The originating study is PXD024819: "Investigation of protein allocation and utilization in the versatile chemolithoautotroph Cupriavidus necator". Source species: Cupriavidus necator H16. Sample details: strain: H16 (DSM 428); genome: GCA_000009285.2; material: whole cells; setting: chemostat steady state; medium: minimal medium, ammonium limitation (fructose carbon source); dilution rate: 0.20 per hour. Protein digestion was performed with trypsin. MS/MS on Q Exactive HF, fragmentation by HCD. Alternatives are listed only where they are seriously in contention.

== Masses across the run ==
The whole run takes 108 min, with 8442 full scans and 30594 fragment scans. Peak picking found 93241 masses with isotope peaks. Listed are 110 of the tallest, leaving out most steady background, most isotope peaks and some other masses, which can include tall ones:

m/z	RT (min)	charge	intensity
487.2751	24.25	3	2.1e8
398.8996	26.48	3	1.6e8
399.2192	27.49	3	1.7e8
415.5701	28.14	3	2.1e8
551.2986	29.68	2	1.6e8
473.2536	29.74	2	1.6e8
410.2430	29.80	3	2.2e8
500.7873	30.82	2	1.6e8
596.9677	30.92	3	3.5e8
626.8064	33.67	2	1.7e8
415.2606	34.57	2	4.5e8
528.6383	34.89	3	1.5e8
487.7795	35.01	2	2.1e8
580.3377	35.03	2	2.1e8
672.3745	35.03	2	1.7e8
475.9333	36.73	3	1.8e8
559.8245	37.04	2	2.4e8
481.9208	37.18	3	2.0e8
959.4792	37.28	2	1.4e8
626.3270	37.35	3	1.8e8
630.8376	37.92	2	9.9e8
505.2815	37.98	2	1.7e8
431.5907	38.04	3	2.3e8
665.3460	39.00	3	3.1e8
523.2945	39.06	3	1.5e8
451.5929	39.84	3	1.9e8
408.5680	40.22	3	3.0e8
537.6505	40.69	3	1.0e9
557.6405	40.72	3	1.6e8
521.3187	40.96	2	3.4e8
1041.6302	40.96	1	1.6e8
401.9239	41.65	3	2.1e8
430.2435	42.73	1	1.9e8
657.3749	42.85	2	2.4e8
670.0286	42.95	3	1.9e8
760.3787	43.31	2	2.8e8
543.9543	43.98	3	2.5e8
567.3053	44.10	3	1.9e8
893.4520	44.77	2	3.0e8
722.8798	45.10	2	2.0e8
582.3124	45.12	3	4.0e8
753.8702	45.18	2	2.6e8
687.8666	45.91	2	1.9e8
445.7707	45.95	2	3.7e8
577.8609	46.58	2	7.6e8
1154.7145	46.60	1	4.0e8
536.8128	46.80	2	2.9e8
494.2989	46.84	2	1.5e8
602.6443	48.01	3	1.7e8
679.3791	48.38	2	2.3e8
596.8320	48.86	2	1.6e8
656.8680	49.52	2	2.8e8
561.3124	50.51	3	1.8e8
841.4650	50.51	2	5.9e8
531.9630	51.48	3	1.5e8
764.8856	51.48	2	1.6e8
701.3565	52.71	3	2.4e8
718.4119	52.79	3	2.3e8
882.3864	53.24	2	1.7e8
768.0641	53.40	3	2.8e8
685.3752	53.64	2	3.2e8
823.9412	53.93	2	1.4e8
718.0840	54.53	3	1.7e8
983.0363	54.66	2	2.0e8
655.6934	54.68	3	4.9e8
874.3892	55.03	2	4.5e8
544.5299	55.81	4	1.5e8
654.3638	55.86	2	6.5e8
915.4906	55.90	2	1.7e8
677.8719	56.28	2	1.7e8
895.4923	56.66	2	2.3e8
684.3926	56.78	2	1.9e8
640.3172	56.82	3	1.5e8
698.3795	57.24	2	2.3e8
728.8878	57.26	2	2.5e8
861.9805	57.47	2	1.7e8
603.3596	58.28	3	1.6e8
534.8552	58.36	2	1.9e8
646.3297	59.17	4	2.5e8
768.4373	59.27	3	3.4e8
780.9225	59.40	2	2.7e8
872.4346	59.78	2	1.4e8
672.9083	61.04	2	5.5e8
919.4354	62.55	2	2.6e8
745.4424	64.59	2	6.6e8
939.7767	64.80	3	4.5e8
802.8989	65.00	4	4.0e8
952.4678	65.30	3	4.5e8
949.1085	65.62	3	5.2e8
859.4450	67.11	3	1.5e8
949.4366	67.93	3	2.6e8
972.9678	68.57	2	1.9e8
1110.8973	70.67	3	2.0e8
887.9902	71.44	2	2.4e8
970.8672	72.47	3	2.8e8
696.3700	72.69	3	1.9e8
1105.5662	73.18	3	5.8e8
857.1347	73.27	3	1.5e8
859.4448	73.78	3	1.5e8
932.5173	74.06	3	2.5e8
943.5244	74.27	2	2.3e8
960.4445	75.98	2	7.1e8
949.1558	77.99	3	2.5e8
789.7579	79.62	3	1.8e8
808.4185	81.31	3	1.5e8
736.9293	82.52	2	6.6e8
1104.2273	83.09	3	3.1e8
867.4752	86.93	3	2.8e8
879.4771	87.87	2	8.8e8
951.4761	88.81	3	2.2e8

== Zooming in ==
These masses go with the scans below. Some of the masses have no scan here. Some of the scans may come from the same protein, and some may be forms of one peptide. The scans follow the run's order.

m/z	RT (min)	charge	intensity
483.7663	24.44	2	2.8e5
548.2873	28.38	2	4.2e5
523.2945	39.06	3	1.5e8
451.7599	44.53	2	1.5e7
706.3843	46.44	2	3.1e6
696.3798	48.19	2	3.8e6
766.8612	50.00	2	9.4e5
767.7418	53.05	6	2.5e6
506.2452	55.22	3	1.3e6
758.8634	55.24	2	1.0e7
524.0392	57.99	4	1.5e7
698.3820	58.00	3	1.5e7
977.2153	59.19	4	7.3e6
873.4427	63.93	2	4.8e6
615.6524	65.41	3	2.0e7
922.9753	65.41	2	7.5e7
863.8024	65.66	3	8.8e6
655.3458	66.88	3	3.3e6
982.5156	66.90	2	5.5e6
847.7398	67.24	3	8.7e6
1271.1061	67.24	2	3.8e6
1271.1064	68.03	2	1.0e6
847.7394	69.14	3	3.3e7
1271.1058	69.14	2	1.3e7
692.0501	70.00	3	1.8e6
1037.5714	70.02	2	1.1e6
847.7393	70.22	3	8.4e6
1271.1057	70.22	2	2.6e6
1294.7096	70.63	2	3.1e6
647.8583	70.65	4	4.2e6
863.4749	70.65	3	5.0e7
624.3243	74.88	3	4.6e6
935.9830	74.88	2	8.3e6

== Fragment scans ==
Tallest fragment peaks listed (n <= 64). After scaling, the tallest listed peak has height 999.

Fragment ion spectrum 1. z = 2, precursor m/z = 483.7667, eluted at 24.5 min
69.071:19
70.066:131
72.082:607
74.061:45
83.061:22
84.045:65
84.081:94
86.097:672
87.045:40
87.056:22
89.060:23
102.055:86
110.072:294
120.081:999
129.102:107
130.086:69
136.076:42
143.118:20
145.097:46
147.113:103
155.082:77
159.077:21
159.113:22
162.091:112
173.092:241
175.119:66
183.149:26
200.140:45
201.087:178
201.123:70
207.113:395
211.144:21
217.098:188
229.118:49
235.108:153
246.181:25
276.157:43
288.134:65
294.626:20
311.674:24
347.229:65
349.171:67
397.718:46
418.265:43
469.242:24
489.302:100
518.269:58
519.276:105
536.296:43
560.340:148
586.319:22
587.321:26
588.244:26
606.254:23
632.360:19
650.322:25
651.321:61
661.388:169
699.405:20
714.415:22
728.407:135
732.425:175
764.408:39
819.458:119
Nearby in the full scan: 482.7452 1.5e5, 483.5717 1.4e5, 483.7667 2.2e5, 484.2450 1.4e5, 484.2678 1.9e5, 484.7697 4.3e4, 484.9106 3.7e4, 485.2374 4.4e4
Peak identities:
147.113	y1
246.181	y2
347.229	y3
418.265	y4
489.302	y5
560.340	y6
661.388	y7
732.425	y8
819.458	y9
235.108	b2
129.102	y1-H2O
130.086	y1-NH3
714.415	y8-H2O
217.098	b2-H2O
288.134	b3-H2O
207.113	a2
145.097	int(AT-CO)
155.082	int(AT-H2O)
159.077	int(SA)
173.092	int(AT)
201.123	int(TV)
72.082	imm V
74.061	imm T
84.081	imm K-NH3
120.081	imm F
Ranking: {"FSATAAATVK": "99%"}
Protein: Phosphoglycerate kinase, chromosomal (cbbKC, P50319)

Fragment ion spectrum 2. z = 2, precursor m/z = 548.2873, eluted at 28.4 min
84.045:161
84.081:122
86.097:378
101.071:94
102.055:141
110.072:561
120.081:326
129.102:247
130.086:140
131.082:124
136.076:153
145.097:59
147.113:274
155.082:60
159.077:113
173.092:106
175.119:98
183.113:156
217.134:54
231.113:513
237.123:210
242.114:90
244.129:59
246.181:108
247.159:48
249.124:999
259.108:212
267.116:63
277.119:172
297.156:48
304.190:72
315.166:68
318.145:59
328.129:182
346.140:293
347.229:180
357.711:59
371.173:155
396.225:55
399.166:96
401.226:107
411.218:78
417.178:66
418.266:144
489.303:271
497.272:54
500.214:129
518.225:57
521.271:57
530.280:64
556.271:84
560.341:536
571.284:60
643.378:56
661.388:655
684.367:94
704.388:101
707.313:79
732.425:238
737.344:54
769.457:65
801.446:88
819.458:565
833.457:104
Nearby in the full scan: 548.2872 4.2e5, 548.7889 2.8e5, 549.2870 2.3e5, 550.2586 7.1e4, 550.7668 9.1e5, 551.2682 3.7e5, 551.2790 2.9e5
Relative to scan 1, this peptide measures about 129.04 Da heavier. Shared peaks include that scan's y2, y3, y4, y5, y6, y7, y8 and y9.
Peak identities:
147.113	y1
246.181	y2
347.229	y3
418.266	y4
489.303	y5
560.341	y6
661.388	y7
732.425	y8
819.458	y9
277.119	b2
129.102	y1-H2O
130.086	y1-NH3
643.378	y7-H2O
357.711	y8-H2O 2+
801.446	y9-H2O
401.226	y9-H2O 2+
259.108	b2-H2O
346.140	b3-H2O
417.178	b4-H2O
518.225	b5-H2O
102.055	a1
249.124	a2
131.082	int(SA-CO)
145.097	int(AT-CO)
155.082	int(AT-H2O)
159.077	int(SA)
173.092	int(AT)
244.129	int(ATA)
315.166	int(ATAA)
84.045	imm E-H2O
84.081	imm K-NH3
120.081	imm F
Ranking: {"EFSATAAATVK": "99%"}
Protein: Phosphoglycerate kinase, chromosomal (cbbKC, P50319)

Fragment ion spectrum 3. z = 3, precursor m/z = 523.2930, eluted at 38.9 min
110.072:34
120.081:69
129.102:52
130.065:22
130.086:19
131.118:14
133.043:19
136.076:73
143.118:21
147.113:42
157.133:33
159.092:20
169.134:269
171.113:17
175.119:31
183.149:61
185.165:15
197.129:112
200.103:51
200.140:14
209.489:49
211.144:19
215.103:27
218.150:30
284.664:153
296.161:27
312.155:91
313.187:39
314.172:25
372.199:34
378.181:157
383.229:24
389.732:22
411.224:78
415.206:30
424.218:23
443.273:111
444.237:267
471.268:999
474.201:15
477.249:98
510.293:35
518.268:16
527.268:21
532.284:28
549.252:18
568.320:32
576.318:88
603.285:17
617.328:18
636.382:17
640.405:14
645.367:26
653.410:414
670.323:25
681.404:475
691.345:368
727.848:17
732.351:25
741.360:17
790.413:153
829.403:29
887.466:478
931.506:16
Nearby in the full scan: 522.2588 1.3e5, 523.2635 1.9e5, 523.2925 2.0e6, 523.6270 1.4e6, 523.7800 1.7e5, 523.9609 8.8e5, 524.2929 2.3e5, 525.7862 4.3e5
Peak identities:
147.113	y1
218.150	y2
378.181	y3
477.249	y4
576.318	y5
691.345	y6
790.413	y7
887.466	y8
444.237	y8 2+
372.199	b4
471.268	b5
568.320	b6
284.664	b6 2+
681.404	b7
389.732	b8 2+
129.102	y1-H2O
130.086	y1-NH3
200.140	y2-H2O
443.273	a5
653.410	a7
169.134	int(VP-CO)
183.149	int(PI-CO)
197.129	int(VP)
211.144	int(PI)
215.103	int(VD)
312.155	int(PVD)
314.172	int(VDV)
411.224	int(PVDV)
474.201	int(DVVC(cam))
510.293	int(PVDVV)
670.323	int(PVDVVC(cam))
133.043	imm C(cam)
Ranking: {"RGASVPIPVDVVC(cam)AK": "99%"}
Protein: Phosphoglycerate kinase, chromosomal (cbbKC, P50319) (or a close relative)
Further peaks fit a co-eluting peptide: VKIEVAVPDDVVER, charge 3, m/z 523.29; its peaks: y1 175.119, y5 617.328, b6 640.405, y6 732.351, y7 829.403

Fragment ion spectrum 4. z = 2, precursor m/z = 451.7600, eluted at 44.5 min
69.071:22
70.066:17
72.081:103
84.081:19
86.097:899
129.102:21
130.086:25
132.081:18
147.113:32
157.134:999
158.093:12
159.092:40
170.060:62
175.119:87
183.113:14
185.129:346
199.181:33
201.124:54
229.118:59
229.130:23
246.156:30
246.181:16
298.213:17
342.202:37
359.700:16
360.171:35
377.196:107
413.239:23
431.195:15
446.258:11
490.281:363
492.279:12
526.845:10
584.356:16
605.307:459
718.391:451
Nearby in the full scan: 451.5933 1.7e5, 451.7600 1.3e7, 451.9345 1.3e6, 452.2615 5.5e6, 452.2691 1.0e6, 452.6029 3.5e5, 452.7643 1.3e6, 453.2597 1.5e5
Peak identities:
175.119	y1
246.156	y2
377.196	y3
490.281	y4
605.307	y5
718.391	y6
359.700	y6 2+
185.129	b2
298.213	b3
413.239	b4
158.093	y1-NH3
229.130	y2-NH3
360.171	y3-NH3
157.134	a2
201.124	int(ID-CO)
229.118	int(ID)
342.202	int(IID)
431.195	int(DIMA)
86.097	imm L/I
Ranking: {"AIIDIMAR": "99%"}
Protein: Phosphoglycerate kinase, chromosomal (cbbKC, P50319)

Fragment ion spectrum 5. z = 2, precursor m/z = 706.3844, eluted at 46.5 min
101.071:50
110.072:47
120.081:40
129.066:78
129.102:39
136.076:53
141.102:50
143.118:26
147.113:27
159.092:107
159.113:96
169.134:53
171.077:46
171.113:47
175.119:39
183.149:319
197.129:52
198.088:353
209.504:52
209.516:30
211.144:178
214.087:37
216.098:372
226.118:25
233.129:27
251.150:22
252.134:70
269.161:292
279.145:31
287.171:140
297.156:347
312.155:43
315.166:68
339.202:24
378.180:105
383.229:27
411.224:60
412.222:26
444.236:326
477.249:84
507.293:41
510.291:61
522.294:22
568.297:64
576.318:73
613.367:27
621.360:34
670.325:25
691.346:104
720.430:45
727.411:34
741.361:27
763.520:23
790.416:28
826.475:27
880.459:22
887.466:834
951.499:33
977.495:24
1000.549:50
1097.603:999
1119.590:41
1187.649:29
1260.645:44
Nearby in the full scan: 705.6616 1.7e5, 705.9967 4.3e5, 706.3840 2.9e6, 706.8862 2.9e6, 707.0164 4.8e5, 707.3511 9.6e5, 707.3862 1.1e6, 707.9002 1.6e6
Compared with scan 3, this peptide measures about 156.10 Da lighter. The peaks in common include that scan's y1, y3, y4, y5, y6, y7, y8 and y8 2+. Moved by the same mass: scan 3's b4 to 216.098 (b3 here), b5 to 315.166 (b4 here), b6 to 412.222 (b5 here).
Peak identities:
147.113	y1
378.180	y3
477.249	y4
576.318	y5
691.346	y6
790.416	y7
887.466	y8
444.236	y8 2+
1000.549	y9
1097.603	y10
129.066	b2
216.098	b3
315.166	b4
412.222	b5
129.102	y1-H2O
198.088	b3-H2O
297.156	b4-H2O
507.293	b6-H2O
101.071	a2
287.171	a4
169.134	int(VP-CO)
183.149	int(PI-CO)
197.129	int(VP)
211.144	int(PI)
312.155	int(PVD)
411.224	int(PVDV)
510.291	int(PVDVV)
522.294	int(PIPVD)
621.360	int(PIPVDV)
670.325	int(PVDVVC(cam))
Ranking: {"GASVPIPVDVVC(cam)AK": "99%"}
Protein: Phosphoglycerate kinase, chromosomal (cbbKC, P50319) (or a close relative)

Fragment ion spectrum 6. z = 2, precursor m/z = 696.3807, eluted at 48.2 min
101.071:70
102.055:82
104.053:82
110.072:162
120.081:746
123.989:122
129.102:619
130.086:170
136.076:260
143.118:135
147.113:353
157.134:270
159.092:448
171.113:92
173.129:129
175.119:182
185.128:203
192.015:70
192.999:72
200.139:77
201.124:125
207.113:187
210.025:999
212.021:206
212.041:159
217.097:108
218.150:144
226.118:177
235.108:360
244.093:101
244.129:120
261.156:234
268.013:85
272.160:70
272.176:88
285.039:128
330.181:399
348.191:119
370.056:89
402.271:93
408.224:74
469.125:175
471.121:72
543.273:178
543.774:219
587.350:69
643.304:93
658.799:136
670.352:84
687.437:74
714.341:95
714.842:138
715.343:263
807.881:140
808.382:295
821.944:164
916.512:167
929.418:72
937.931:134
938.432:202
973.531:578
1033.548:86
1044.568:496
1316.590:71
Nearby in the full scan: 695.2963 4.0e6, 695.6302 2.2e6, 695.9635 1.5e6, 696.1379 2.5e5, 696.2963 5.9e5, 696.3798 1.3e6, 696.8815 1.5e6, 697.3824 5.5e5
Peak identities:
147.113	y1
218.150	y2
402.271	y4
687.437	y7
916.512	y10
973.531	y11
1044.568	y12
235.108	b2
348.191	b3
129.102	y1-H2O
130.086	y1-NH3
200.139	y2-H2O
201.124	y2-NH3
217.097	b2-H2O
330.181	b3-H2O
207.113	a2
272.160	int(SIA)
120.081	imm F
Ranking: {"FSIAGGGDTLAAIAK": "99%"}
Protein: Phosphoglycerate kinase, chromosomal (cbbKC, P50319) (or a close relative)

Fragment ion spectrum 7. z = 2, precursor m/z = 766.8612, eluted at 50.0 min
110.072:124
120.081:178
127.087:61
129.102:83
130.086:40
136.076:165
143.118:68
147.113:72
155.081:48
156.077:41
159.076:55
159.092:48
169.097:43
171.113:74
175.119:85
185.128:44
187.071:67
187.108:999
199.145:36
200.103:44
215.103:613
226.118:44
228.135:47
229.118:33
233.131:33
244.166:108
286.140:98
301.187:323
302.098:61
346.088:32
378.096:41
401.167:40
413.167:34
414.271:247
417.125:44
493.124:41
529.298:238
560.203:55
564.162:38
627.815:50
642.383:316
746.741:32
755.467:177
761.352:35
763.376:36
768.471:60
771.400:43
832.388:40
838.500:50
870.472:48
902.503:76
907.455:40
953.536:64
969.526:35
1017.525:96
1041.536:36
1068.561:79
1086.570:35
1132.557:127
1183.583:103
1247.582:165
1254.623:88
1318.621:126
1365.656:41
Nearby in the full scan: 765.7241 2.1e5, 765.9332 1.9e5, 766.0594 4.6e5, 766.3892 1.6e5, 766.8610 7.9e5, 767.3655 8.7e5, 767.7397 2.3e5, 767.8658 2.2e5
Peak identities:
147.113	y1
244.166	y2
301.187	y3
414.271	y4
529.298	y5
642.383	y6
755.467	y7
902.503	y8
1017.525	y9
1132.557	y10
1247.582	y11
1318.621	y12
215.103	b2
286.140	b3
401.167	b4
129.102	y1-H2O
130.086	y1-NH3
838.500	y8-CH4SO
953.536	y9-CH4SO
1068.561	y10-CH4SO
1183.583	y11-CH4SO
1254.623	y12-CH4SO
187.108	a2
127.087	int(GP-CO)
143.118	int(VA-CO)
155.081	int(GP)
159.076	int(AD-CO)
171.113	int(VA)
187.071	int(AD)
229.118	int(LD)
302.098	int(ADD)
346.088	int(DDD)
378.096	int(DDM(ox))
417.125	int(ADDD)
493.124	int(DDDM(ox))
Ranking: {"DVADDDM(ox)ILDIGPK": "99%"}
Protein: Phosphoglycerate kinase, chromosomal (cbbKC, P50319) (or a close relative)

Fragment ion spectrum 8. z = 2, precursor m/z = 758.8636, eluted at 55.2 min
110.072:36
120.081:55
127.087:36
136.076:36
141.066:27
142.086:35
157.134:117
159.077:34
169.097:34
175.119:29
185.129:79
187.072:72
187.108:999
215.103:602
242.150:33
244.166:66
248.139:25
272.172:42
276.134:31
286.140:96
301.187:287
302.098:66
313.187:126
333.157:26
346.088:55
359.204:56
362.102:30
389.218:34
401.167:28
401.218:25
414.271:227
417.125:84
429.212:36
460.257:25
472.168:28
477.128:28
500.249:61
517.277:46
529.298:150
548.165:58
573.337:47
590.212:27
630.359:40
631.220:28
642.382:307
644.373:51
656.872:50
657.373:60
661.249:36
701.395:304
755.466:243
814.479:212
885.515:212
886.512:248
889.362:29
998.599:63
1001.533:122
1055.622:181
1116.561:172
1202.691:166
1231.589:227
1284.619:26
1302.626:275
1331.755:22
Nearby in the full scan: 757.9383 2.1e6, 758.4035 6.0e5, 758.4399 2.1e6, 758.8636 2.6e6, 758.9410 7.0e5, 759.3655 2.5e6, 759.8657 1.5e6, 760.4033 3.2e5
Relative to scan 7, the neutral mass is about 16.00 Da lighter. Recurring here: that scan's b3, b4, y2, y3, y4, y5, y6 and y7. Shifted by that mass: that scan's y8 to 886.512, y9 to 1001.533, y10 to 1116.561, y11 to 1231.589, y12 to 1302.626.
Peak identities:
244.166	y2
301.187	y3
414.271	y4
529.298	y5
642.382	y6
755.466	y7
886.512	y8
1001.533	y9
1116.561	y10
1231.589	y11
1302.626	y12
215.103	b2
286.140	b3
401.167	b4
631.220	b6
1284.619	y12-H2O
187.108	a2
159.077	int(AD-CO)
187.072	int(AD)
302.098	int(ADD)
346.088	int(DDD)
362.102	int(DDM)
417.125	int(ADDD)
477.128	int(DDDM)
Ranking: {"DVADDDMILDIGPK": "99%"}
Protein: Phosphoglycerate kinase, chromosomal (cbbKC, P50319) (or a close relative)

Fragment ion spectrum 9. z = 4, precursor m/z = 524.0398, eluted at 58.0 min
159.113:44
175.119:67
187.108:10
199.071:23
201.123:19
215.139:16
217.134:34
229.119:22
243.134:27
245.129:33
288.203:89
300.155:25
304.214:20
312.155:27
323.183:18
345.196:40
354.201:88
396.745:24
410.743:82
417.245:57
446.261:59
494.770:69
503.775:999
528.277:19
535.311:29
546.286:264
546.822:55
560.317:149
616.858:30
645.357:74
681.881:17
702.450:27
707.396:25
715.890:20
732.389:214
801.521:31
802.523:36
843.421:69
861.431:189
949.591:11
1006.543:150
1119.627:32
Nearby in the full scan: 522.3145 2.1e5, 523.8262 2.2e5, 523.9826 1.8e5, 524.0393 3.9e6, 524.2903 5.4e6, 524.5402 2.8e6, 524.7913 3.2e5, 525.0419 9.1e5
Peak identities:
175.119	y1
288.203	y2
417.245	y3
546.286	y4
645.357	y5
323.183	y5 2+
732.389	y6
861.431	y7
535.311	b4
707.396	b6
354.201	b6 2+
410.743	b7 2+
446.261	b8 2+
1006.543	b9
503.775	b9 2+
1119.627	b10
560.317	b10 2+
616.858	b11 2+
528.277	y4-H2O
843.421	y7-H2O
345.196	b6-H2O 2+
494.770	b9-H2O 2+
715.890	b13-H2O 2+
159.113	int(SV-CO)
187.108	int(SV)
201.123	int(DI-CO)
215.139	int(LE-CO)
229.119	int(DI)
243.134	int(LE)
300.155	int(LAD)
Ranking: {"RQLHTALADILESVEELR": "99%"}
Protein: Oligoribonuclease (orn, Q0K883)

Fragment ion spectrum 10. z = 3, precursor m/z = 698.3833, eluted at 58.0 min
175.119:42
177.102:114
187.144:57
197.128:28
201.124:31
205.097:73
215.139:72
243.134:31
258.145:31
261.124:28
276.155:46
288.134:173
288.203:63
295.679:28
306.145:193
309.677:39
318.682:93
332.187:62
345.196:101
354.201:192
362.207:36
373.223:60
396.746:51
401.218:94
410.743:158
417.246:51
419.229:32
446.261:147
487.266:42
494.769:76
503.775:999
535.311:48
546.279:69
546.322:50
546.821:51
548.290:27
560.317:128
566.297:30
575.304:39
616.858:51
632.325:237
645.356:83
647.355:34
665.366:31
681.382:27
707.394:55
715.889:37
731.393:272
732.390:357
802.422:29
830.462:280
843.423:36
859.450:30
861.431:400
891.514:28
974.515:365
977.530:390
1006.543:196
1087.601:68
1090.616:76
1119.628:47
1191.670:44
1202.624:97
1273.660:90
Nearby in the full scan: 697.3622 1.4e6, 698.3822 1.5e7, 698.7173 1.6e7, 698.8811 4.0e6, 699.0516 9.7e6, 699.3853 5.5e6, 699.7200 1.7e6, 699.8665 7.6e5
The same neutral mass as scan 9, at another charge and at about the same time. The peaks in common include that scan's b10 2+, b11 2+, y1, y2, y3, y5, y6 and y7.
Peak identities:
175.119	y1
288.203	y2
417.246	y3
645.356	y5
732.390	y6
861.431	y7
974.515	y8
1087.601	y9
1202.624	y10
1273.660	y11
535.311	b4
318.682	b5 2+
707.394	b6
354.201	b6 2+
410.743	b7 2+
891.514	b8
446.261	b8 2+
1006.543	b9
503.775	b9 2+
1119.628	b10
560.317	b10 2+
616.858	b11 2+
681.382	b12 2+
843.423	y7-H2O
309.677	b5-H2O 2+
345.196	b6-H2O 2+
494.769	b9-H2O 2+
715.889	b13-H2O 2+
215.139	int(LE-CO)
243.134	int(LE)
Ranking: {"RQLHTALADILESVEELR": "99%"}
Protein: Oligoribonuclease (orn, Q0K883)
Further peaks fit a co-eluting peptide: GFTLFVVGEGIEK, charge 2, m/z 698.38; its peaks: b2 205.097, y2 276.155, b3 306.145, b4 419.229, b5 566.297, y5 575.304, y6 632.325, b6 665.366, y7 731.393, y8 830.462, y9 977.530, y10 1090.616, y11 1191.670

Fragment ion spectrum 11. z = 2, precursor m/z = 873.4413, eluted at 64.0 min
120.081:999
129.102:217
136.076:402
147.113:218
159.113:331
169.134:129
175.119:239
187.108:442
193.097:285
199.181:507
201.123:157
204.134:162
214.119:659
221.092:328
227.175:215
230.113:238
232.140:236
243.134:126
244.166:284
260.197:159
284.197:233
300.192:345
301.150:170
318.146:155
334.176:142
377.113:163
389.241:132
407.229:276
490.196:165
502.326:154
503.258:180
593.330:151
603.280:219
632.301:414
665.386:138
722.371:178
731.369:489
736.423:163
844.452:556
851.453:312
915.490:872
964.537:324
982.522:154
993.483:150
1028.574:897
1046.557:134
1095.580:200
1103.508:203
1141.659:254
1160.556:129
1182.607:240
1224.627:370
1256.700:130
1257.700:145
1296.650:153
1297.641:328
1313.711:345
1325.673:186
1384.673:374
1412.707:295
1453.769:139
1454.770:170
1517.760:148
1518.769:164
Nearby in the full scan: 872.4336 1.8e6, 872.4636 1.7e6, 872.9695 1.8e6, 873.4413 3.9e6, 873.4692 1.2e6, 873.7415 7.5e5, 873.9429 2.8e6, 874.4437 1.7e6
Peak identities:
147.113	y1
204.134	y2
593.330	y5
722.371	y6
982.522	y8
1224.627	y12
1325.673	y13
1412.707	y14
221.092	b2
334.176	b3
129.102	y1-H2O
187.108	y2-NH3
193.097	a2
120.081	imm F
136.076	imm Y
Ranking: {"GYISTGGGAFLEFLEGK": "99%"}
Protein: Phosphoglycerate kinase, chromosomal (cbbKC, P50319) (or a close relative)

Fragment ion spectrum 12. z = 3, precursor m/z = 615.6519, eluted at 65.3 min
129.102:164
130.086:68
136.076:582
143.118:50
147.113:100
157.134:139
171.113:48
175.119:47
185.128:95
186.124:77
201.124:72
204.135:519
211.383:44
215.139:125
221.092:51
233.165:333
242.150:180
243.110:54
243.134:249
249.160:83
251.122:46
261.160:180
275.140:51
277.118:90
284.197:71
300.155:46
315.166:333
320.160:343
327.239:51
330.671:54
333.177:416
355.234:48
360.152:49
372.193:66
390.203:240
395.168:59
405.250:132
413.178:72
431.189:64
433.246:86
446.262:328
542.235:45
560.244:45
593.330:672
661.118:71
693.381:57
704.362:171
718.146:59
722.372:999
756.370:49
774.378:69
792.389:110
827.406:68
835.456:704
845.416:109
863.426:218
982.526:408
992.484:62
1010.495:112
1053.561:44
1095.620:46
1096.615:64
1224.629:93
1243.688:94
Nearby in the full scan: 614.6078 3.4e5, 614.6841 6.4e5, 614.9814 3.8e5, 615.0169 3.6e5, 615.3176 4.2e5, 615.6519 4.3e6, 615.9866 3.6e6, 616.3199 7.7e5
Relative to scan 11, the neutral mass is about 99.07 Da heavier. Shared peaks include scan 11's y1, y2, y5, y6, y8 and y12. Moved by the same mass: that scan's b2 to 320.160 (b3 here), b3 to 433.246 (b4 here).
Peak identities:
147.113	y1
204.135	y2
333.177	y3
446.262	y4
593.330	y5
722.372	y6
835.456	y7
982.526	y8
1053.561	y9
1224.629	y12
320.160	b3
433.246	b4
792.389	b9
863.426	b10
1010.495	b11
130.086	y1-NH3
186.124	y2-H2O
315.166	y3-H2O
704.362	y6-H2O
774.378	b9-H2O
845.416	b10-H2O
992.484	b11-H2O
129.102	a2
405.250	a4
201.124	int(IS)
215.139	int(LE-CO)
221.092	int(GY)
233.165	int(FL-CO)
243.110	int(GGGA)
243.134	int(LE)
261.160	int(FL)
277.118	int(EF)
300.155	int(LEG)
372.193	int(FLE-H2O)
390.203	int(FLE)
136.076	imm Y
Ranking: {"VGYISTGGGAFLEFLEGK": "99%"}
Protein: Phosphoglycerate kinase, chromosomal (cbbKC, P50319) (or a close relative)

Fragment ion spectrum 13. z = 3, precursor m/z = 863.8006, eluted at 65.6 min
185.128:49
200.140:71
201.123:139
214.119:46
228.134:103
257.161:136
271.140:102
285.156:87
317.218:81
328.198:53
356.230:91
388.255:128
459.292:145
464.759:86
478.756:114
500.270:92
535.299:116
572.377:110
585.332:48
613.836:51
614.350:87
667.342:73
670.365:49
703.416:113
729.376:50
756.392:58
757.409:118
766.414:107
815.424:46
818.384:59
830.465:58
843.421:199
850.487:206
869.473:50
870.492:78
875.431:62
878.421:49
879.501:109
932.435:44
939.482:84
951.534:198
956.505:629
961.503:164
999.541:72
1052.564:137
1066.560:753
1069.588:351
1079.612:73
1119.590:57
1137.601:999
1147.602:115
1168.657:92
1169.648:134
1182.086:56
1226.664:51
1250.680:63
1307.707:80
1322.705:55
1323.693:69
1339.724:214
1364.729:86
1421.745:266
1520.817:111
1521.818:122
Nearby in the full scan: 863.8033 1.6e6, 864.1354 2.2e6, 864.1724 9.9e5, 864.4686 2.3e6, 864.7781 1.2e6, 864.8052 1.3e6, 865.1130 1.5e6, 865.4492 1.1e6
Peak identities:
317.218	y3
388.255	y4
459.292	y5
572.377	y6
703.416	y7
850.487	y8
951.534	y9
1066.560	y10
1137.601	y11
1250.680	y12
1307.707	y13
1364.729	y14
1421.745	y15
1520.817	y16
201.123	b2
614.350	b6
729.376	b7
843.421	b8
956.505	b9
478.756	b9 2+
1069.588	b10
535.299	b10 2+
1168.657	b11
1339.724	b14
670.365	b14 2+
1119.590	y11-H2O
939.482	b9-NH3
1052.564	b10-NH3
1322.705	b14-NH3
815.424	a8
185.128	int(LA)
200.140	int(NL-CO)
214.119	int(VGG)
228.134	int(NL)
271.140	int(VGGG)
285.156	int(GGGI)
1521.818	y16 isotope
Ranking: {"SLADKVDNLIVGGGIAN(deam)TFMLAAGLK": "99%"}
Protein: Phosphoglycerate kinase, chromosomal (cbbKC, P50319)

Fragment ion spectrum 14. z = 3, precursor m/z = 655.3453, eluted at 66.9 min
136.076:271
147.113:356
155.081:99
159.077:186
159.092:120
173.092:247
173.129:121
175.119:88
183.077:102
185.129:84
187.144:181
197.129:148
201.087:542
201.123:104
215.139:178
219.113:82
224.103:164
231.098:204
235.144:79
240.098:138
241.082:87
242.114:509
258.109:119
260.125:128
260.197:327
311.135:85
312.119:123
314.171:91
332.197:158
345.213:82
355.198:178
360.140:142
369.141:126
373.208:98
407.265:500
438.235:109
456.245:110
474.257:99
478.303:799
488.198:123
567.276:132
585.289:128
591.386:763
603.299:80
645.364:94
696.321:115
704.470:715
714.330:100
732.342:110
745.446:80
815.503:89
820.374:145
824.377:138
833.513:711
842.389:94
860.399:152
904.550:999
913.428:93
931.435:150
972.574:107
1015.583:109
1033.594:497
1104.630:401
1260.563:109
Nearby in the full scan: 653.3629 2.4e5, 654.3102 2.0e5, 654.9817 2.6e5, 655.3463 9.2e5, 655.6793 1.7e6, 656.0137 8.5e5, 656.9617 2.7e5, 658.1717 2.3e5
Peak identities:
147.113	y1
260.197	y2
407.265	y3
478.303	y4
591.386	y5
704.470	y6
833.513	y7
904.550	y8
1033.594	y9
1104.630	y10
159.077	b2
260.125	b3
373.208	b4
474.257	b5
603.299	b6
732.342	b7
860.399	b8
931.435	b9
1260.563	b12
815.503	y7-H2O
1015.583	y9-H2O
242.114	b3-H2O
355.198	b4-H2O
456.245	b5-H2O
585.289	b6-H2O
714.330	b7-H2O
842.389	b8-H2O
913.428	b9-H2O
345.213	a4
173.092	int(AE-CO)
183.077	int(AE-H2O)
185.129	int(LA)
187.144	int(TL-CO)
197.129	int(TL-H2O)
201.087	int(AE)
215.139	int(TL)
219.113	int(AF)
231.098	int(TE)
240.098	int(EQ-H2O)
258.109	int(EQ)
314.171	int(AEL)
332.197	int(LAF)
360.140	int(TEE)
488.198	int(TEEQ)
Ranking: {"ASTLTEEQAEAELLAFLK": "99%"}
Protein: Oligoribonuclease (orn, Q0K883)

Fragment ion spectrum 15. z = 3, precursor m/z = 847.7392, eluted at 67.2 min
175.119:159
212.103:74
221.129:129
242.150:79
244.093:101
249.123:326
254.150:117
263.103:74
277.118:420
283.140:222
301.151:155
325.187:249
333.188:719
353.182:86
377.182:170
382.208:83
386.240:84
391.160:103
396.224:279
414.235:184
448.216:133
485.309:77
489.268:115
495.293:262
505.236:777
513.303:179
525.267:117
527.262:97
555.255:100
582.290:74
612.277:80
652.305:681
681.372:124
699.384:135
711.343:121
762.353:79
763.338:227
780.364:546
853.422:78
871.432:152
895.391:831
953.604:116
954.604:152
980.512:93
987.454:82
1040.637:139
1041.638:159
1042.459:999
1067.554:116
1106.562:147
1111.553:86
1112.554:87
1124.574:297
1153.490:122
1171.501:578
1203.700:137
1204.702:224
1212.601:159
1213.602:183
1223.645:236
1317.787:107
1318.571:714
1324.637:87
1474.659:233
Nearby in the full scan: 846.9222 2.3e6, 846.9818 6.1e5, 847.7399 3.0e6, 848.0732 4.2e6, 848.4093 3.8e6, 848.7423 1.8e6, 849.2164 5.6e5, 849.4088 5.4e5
Peak identities:
175.119	y1
333.188	y3
448.216	y4
505.236	y5
652.305	y6
780.364	y7
895.391	y8
1042.459	y9
1171.501	y10
1318.571	y11
1474.659	y13
301.151	b4
414.235	b5
513.303	b6
699.384	b7
871.432	b9
1067.554	b11
1124.574	b12
1223.645	b13
762.353	y7-H2O
763.338	y7-NH3
1153.490	y10-H2O
283.140	b4-H2O
396.224	b5-H2O
495.293	b6-H2O
681.372	b7-H2O
853.422	b9-H2O
1106.562	b12-H2O
386.240	a5
485.309	a6
244.093	int(DQ)
249.123	int(FE-CO)
254.150	int(GPV)
263.103	int(FD)
277.118	int(FE)
391.160	int(FDQ)
Ranking: {"AAGTIVWN(deam)GPVGVFEFDQFGN(deam)GTR": "95%"}
Protein: Phosphoglycerate kinase, chromosomal (cbbKC, P50319) (or a close relative)

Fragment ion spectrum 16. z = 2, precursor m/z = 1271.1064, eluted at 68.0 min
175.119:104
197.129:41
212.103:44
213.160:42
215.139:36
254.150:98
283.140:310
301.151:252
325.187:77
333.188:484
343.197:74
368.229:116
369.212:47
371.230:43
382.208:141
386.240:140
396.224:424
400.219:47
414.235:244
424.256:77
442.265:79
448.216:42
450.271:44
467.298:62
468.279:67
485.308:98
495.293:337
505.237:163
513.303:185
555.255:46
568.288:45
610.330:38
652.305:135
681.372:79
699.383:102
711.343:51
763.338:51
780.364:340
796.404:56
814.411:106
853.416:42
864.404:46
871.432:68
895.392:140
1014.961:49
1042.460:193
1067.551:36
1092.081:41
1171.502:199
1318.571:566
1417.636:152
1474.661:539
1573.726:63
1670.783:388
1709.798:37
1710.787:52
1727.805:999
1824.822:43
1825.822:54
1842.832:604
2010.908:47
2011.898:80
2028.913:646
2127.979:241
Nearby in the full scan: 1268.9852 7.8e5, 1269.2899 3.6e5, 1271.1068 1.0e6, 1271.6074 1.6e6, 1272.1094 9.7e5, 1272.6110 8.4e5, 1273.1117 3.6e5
Same neutral mass as scan 15, in a different charge state. Shared peaks include that scan's y5, y6, y7, y8, y9, y10, y11 and y13.
Peak identities:
175.119	y1
333.188	y3
448.216	y4
505.237	y5
652.305	y6
780.364	y7
895.392	y8
1042.460	y9
1171.502	y10
1318.571	y11
1417.636	y12
1474.661	y13
1573.726	y14
1670.783	y15
1727.805	y16
864.404	y16 2+
1842.832	y17
2028.913	y18
1014.961	y18 2+
2127.979	y19
301.151	b4
414.235	b5
513.303	b6
699.383	b7
814.411	b8
871.432	b9
1067.551	b11
763.338	y7-NH3
1709.798	y16-H2O
1710.787	y16-NH3
1824.822	y17-H2O
2010.908	y18-H2O
2011.898	y18-NH3
283.140	b4-H2O
396.224	b5-H2O
495.293	b6-H2O
681.372	b7-H2O
796.404	b8-H2O
853.416	b9-H2O
386.240	a5
485.308	a6
197.129	int(PV)
213.160	int(IV)
215.139	int(TI)
254.150	int(GPV)
343.197	int(AGTI)
371.230	int(GTIV)
1825.822	y17-H2O isotope
Ranking: {"AAGTIVWN(deam)GPVGVFEFDQFGN(deam)GTR": "99%"}
Protein: Phosphoglycerate kinase, chromosomal (cbbKC, P50319) (or a close relative)

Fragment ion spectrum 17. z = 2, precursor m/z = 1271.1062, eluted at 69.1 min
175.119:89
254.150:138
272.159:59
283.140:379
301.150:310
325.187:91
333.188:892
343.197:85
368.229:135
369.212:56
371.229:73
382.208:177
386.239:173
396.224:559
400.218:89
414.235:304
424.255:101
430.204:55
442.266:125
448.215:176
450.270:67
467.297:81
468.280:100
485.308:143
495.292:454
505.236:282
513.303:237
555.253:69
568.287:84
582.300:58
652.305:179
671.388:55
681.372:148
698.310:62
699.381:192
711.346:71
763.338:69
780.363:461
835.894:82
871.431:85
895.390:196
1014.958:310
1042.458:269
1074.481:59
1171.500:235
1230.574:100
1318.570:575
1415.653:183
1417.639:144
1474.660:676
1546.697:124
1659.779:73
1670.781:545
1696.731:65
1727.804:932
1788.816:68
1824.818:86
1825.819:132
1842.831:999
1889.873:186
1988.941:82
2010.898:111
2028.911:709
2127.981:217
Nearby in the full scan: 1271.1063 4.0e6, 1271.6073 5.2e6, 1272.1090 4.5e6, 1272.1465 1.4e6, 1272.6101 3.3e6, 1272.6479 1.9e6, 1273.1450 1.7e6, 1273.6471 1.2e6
Same precursor as scan 16. Recurring here: scan 16's y12, y13, y15, y16, y17, y18, y18 2+ and y19.
Peak identities:
175.119	y1
333.188	y3
448.215	y4
505.236	y5
652.305	y6
780.363	y7
895.390	y8
1042.458	y9
1171.500	y10
1318.570	y11
1417.639	y12
1474.660	y13
1670.781	y15
835.894	y15 2+
1727.804	y16
1842.831	y17
2028.911	y18
1014.958	y18 2+
2127.981	y19
301.150	b4
414.235	b5
513.303	b6
699.381	b7
871.431	b9
430.204	y4-H2O
763.338	y7-NH3
1824.818	y17-H2O
2010.898	y18-H2O
283.140	b4-H2O
396.224	b5-H2O
495.292	b6-H2O
681.372	b7-H2O
386.239	a5
485.308	a6
671.388	a7
254.150	int(GPV)
272.159	int(GTI)
343.197	int(AGTI)
371.229	int(GTIV)
1825.819	y17-H2O isotope
Ranking: {"AAGTIVWN(deam)GPVGVFEFDQFGN(deam)GTR": "99%"}
Protein: Phosphoglycerate kinase, chromosomal (cbbKC, P50319) (or a close relative)

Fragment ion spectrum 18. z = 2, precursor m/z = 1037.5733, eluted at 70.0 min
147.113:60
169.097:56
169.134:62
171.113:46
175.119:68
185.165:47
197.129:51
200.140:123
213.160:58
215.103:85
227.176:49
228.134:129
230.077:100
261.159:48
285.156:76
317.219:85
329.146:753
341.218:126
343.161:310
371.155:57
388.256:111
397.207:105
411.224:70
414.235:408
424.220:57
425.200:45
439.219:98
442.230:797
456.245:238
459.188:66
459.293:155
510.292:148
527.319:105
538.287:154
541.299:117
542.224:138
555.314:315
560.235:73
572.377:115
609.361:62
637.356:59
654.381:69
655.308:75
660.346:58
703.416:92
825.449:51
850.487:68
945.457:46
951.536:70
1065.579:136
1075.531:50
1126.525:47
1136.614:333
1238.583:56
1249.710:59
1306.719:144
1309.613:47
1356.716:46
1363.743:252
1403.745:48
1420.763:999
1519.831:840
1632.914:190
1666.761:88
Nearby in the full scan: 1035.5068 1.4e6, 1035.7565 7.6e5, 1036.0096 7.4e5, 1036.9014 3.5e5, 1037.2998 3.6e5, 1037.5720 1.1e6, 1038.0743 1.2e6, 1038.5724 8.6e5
Compared with scan 13, this peptide measures about 515.25 Da lighter. Shared peaks include scan 13's y3, y4, y5, y6, y7, y8 and y9.
Peak identities:
147.113	y1
317.219	y3
388.256	y4
459.293	y5
572.377	y6
703.416	y7
850.487	y8
951.536	y9
1065.579	y10
1136.614	y11
1306.719	y13
1363.743	y14
1420.763	y15
1519.831	y16
1632.914	y17
215.103	b2
329.146	b3
442.230	b4
555.314	b5
654.381	b6
825.449	b9
1403.745	y15-NH3
424.220	b4-H2O
425.200	b4-NH3
538.287	b5-NH3
637.356	b6-NH3
414.235	a4
527.319	a5
171.113	int(GI)
185.165	int(IV-CO)
200.140	int(NL-CO)
213.160	int(IV)
227.176	int(LI)
228.134	int(NL)
230.077	int(DN)
285.156	int(GGGI)
341.218	int(NLI)
343.161	int(DNL)
456.245	int(DNLI)
Ranking: {"VDNLIVGGGIANTFMLAAGLK": "99%"}
Protein: Phosphoglycerate kinase, chromosomal (cbbKC, P50319)

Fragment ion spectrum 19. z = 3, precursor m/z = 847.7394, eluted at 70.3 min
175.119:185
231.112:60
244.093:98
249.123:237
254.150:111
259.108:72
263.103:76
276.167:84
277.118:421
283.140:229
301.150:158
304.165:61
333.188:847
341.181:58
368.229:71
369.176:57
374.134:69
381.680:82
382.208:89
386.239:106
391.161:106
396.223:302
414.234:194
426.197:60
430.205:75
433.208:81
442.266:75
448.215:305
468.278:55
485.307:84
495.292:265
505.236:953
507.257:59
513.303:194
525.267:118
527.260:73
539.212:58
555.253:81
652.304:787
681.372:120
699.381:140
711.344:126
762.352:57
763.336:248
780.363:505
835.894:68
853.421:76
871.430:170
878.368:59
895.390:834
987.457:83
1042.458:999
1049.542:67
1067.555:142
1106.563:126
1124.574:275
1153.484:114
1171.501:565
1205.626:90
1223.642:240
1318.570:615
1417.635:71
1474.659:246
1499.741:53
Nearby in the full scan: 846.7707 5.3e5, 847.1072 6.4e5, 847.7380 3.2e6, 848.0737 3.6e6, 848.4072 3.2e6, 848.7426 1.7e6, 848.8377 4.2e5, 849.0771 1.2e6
Same precursor as scan 15, but 3 min later. Recurring here: that scan's y5, y6, y7, y8, y9, y10, y11 and y13.
Peak identities:
175.119	y1
276.167	y2
333.188	y3
448.215	y4
505.236	y5
652.304	y6
780.363	y7
895.390	y8
1042.458	y9
1171.501	y10
1318.570	y11
1417.635	y12
1474.659	y13
835.894	y15 2+
301.150	b4
414.234	b5
513.303	b6
699.381	b7
871.430	b9
1067.555	b11
1124.574	b12
1223.642	b13
1499.741	b15
430.205	y4-H2O
762.352	y7-H2O
763.336	y7-NH3
381.680	y7-H2O 2+
878.368	y8-NH3
1153.484	y10-H2O
283.140	b4-H2O
396.223	b5-H2O
495.292	b6-H2O
681.372	b7-H2O
853.421	b9-H2O
1049.542	b11-H2O
1106.563	b12-H2O
1205.626	b13-H2O
386.239	a5
485.307	a6
244.093	int(DQ)
249.123	int(FE-CO)
254.150	int(GPV)
259.108	int(FE-H2O)
263.103	int(FD)
277.118	int(FE)
304.165	int(GVF)
369.176	int(N(deam)GPV)
391.161	int(FDQ)
433.208	int(GVFE)
539.212	int(FEFD)
Ranking: {"AAGTIVWN(deam)GPVGVFEFDQFGN(deam)GTR": "95%"}
Protein: Phosphoglycerate kinase, chromosomal (cbbKC, P50319) (or a close relative)

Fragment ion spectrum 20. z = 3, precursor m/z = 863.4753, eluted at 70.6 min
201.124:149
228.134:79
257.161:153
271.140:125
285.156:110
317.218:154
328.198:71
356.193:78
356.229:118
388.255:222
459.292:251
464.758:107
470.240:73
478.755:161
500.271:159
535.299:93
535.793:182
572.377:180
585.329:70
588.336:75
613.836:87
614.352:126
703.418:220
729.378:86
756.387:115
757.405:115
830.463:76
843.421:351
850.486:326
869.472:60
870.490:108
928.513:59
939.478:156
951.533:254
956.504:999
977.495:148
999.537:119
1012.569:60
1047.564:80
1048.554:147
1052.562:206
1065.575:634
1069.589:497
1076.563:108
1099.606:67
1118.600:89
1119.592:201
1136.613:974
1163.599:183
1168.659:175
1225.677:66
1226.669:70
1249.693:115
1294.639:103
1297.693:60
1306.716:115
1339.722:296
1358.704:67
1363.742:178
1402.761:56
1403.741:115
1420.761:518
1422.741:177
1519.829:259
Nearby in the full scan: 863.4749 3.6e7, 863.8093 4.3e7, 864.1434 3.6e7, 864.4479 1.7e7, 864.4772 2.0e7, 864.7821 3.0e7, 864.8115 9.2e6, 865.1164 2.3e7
Compared with scan 13, the neutral mass is about 0.98 Da lighter. Shared peaks include scan 13's b14, y3, y4, y5, y6, y7, y8 and y9. Moved by the same mass: that scan's y10 to 1065.575, y11 to 1136.613, y12 to 1249.693, y13 to 1306.716, y14 to 1363.742.
Peak identities:
317.218	y3
388.255	y4
459.292	y5
572.377	y6
703.418	y7
850.486	y8
951.533	y9
1065.575	y10
1136.613	y11
1249.693	y12
1306.716	y13
1363.742	y14
1420.761	y15
1519.829	y16
201.124	b2
614.352	b6
729.378	b7
843.421	b8
956.504	b9
478.755	b9 2+
1069.589	b10
535.299	b10 2+
1168.659	b11
1225.677	b12
1339.722	b14
1047.564	y10-H2O
1048.554	y10-NH3
1118.600	y11-H2O
1119.592	y11-NH3
1402.761	y15-H2O
1403.741	y15-NH3
939.478	b9-NH3
470.240	b9-NH3 2+
1052.562	b10-NH3
928.513	a9
228.134	int(NL)
271.140	int(VGGG)
285.156	int(GGGI)
356.193	int(GIAN)
Ranking: {"SLADKVDNLIVGGGIANTFMLAAGLK": "99%"}
Protein: Phosphoglycerate kinase, chromosomal (cbbKC, P50319)

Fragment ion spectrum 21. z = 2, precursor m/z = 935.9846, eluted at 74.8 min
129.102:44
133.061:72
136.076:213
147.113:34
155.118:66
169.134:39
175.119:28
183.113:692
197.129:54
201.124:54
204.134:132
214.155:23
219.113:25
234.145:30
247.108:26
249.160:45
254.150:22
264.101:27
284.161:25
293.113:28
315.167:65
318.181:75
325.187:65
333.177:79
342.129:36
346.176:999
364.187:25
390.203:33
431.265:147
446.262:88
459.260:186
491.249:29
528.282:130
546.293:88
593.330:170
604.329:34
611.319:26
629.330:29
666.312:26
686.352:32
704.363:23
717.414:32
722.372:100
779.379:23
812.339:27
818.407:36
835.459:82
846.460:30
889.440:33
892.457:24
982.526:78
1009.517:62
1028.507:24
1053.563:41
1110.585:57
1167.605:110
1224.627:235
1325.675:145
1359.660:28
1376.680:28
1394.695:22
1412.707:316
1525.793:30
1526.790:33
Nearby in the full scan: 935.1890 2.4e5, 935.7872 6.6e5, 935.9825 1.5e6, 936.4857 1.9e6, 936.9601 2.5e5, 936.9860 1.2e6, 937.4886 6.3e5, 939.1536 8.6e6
Relative to scan 12, this peptide measures about 26.02 Da heavier. Recurring here: scan 12's y3, y4, y5, y6, y7, y8, y9 and y12. Shifted by that mass: scan 12's b3 to 346.176, b4 to 459.260, b9 to 818.407, b10 to 889.440.
Peak identities:
147.113	y1
204.134	y2
333.177	y3
446.262	y4
593.330	y5
722.372	y6
835.459	y7
982.526	y8
1053.563	y9
1110.585	y10
1167.605	y11
1224.627	y12
1325.675	y13
1412.707	y14
1525.793	y15
183.113	b2
346.176	b3
459.260	b4
546.293	b5
704.363	b7
818.407	b9
889.440	b10
129.102	y1-H2O
315.167	y3-H2O
1394.695	y14-H2O
528.282	b5-H2O
629.330	b6-H2O
686.352	b7-H2O
155.118	a2
318.181	a3
431.265	a4
201.124	int(IS)
219.113	int(AF)
364.187	int(YIS)
390.203	int(FLE)
136.076	imm Y
1526.790	y15 isotope
Ranking: {"(+26)-VGYISTGGGAFLEFLEGK": "85%"}
Protein: Phosphoglycerate kinase, chromosomal (cbbKC, P50319) (or a close relative)

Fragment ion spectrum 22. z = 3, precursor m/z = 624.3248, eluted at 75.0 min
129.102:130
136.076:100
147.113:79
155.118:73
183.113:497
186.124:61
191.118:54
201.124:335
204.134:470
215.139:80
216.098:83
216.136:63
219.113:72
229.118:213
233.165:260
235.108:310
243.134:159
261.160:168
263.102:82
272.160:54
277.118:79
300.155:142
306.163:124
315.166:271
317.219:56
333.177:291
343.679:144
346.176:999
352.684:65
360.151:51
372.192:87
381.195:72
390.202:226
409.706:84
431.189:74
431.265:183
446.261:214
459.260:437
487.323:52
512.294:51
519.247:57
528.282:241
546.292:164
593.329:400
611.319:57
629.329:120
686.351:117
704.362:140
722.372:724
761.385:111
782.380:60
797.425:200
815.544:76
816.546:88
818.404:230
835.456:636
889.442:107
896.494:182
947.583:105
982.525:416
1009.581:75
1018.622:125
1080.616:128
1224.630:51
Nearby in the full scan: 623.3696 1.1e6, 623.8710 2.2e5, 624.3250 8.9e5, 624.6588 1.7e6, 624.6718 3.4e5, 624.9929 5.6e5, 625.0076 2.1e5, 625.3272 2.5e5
Same neutral mass as scan 21, in a different charge state and at about the same time. The peaks in common include scan 21's y2, y3, y4, y5, y6, y7, y8 and y12.
Peak identities:
147.113	y1
204.134	y2
333.177	y3
446.261	y4
593.329	y5
722.372	y6
835.456	y7
982.525	y8
1224.630	y12
183.113	b2
346.176	b3
459.260	b4
546.292	b5
704.362	b7
761.385	b8
818.404	b9
889.442	b10
129.102	y1-H2O
186.124	y2-H2O
315.166	y3-H2O
352.684	y6-H2O 2+
528.282	b5-H2O
629.329	b6-H2O
686.351	b7-H2O
155.118	a2
431.265	a4
191.118	int(AF-CO)
201.124	int(IS)
215.139	int(LE-CO)
216.098	int(TGG)
219.113	int(AF)
233.165	int(FL-CO)
243.134	int(LE)
261.160	int(FL)
277.118	int(EF)
300.155	int(LEG)
372.192	int(FLE-H2O)
390.202	int(FLE)
519.247	int(EFLE)
136.076	imm Y
Ranking: {"(+26)-VGYISTGGGAFLEFLEGK": "90%"}
Protein: Phosphoglycerate kinase, chromosomal (cbbKC, P50319) (or a close relative)

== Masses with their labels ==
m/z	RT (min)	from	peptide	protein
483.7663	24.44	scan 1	FSATAAATVK	cbbKC
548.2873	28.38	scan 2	EFSATAAATVK	cbbKC
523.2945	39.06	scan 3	RGASVPIPVDVVC(cam)AK	cbbKC (or a close relative)
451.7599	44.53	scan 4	AIIDIMAR	cbbKC
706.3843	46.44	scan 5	GASVPIPVDVVC(cam)AK	cbbKC (or a close relative)
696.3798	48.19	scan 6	FSIAGGGDTLAAIAK	cbbKC (or a close relative)
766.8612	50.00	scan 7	DVADDDM(ox)ILDIGPK	cbbKC (or a close relative)
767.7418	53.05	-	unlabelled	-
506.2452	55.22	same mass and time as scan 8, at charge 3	DVADDDMILDIGPK	cbbKC (or a close relative)
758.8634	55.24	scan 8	DVADDDMILDIGPK	cbbKC (or a close relative)
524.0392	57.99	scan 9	RQLHTALADILESVEELR	orn
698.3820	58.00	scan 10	RQLHTALADILESVEELR	orn
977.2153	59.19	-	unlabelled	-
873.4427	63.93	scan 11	GYISTGGGAFLEFLEGK	cbbKC (or a close relative)
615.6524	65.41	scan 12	VGYISTGGGAFLEFLEGK	cbbKC (or a close relative)
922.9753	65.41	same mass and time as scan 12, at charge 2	VGYISTGGGAFLEFLEGK	cbbKC (or a close relative)
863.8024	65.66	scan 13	SLADKVDNLIVGGGIAN(deam)TFMLAAGLK	cbbKC
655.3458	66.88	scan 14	ASTLTEEQAEAELLAFLK	orn
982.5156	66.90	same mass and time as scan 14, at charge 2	ASTLTEEQAEAELLAFLK	orn
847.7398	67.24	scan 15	AAGTIVWN(deam)GPVGVFEFDQFGN(deam)GTR	cbbKC (or a close relative)
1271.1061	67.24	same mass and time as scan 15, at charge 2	AAGTIVWN(deam)GPVGVFEFDQFGN(deam)GTR	cbbKC (or a close relative)
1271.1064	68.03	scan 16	AAGTIVWN(deam)GPVGVFEFDQFGN(deam)GTR	cbbKC (or a close relative)
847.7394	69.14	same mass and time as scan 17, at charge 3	AAGTIVWN(deam)GPVGVFEFDQFGN(deam)GTR	cbbKC (or a close relative)
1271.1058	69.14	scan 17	AAGTIVWN(deam)GPVGVFEFDQFGN(deam)GTR	cbbKC (or a close relative)
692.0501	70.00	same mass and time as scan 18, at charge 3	VDNLIVGGGIANTFMLAAGLK	cbbKC
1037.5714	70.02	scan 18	VDNLIVGGGIANTFMLAAGLK	cbbKC
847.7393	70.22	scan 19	AAGTIVWN(deam)GPVGVFEFDQFGN(deam)GTR	cbbKC (or a close relative)
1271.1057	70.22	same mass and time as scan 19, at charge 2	AAGTIVWN(deam)GPVGVFEFDQFGN(deam)GTR	cbbKC (or a close relative)
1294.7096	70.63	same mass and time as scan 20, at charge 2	SLADKVDNLIVGGGIANTFMLAAGLK	cbbKC
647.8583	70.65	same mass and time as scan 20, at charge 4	SLADKVDNLIVGGGIANTFMLAAGLK	cbbKC
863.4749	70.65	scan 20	SLADKVDNLIVGGGIANTFMLAAGLK	cbbKC
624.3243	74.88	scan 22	(+26)-VGYISTGGGAFLEFLEGK	cbbKC (or a close relative)
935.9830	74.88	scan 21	(+26)-VGYISTGGGAFLEFLEGK	cbbKC (or a close relative)

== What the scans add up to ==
- Scans 1, 2, 3, 4, 5, 6, 7, 8, 11, 12, 13, 15, 16, 17, 18, 19, 20, 21 and 22: 12 peptides of Phosphoglycerate kinase, chromosomal (cbbKC, P50319). These scans cover residues 224-249, 265-298, 302-315, 326-349, 361-375 and 382-399 of its 413 residues. 7 of the peptides could also come from a close relative.
- Scans 9, 10 and 14: 2 peptides of Oligoribonuclease (orn, Q0K883). These scans cover residues 85-102 and 163-180 of its 208 residues.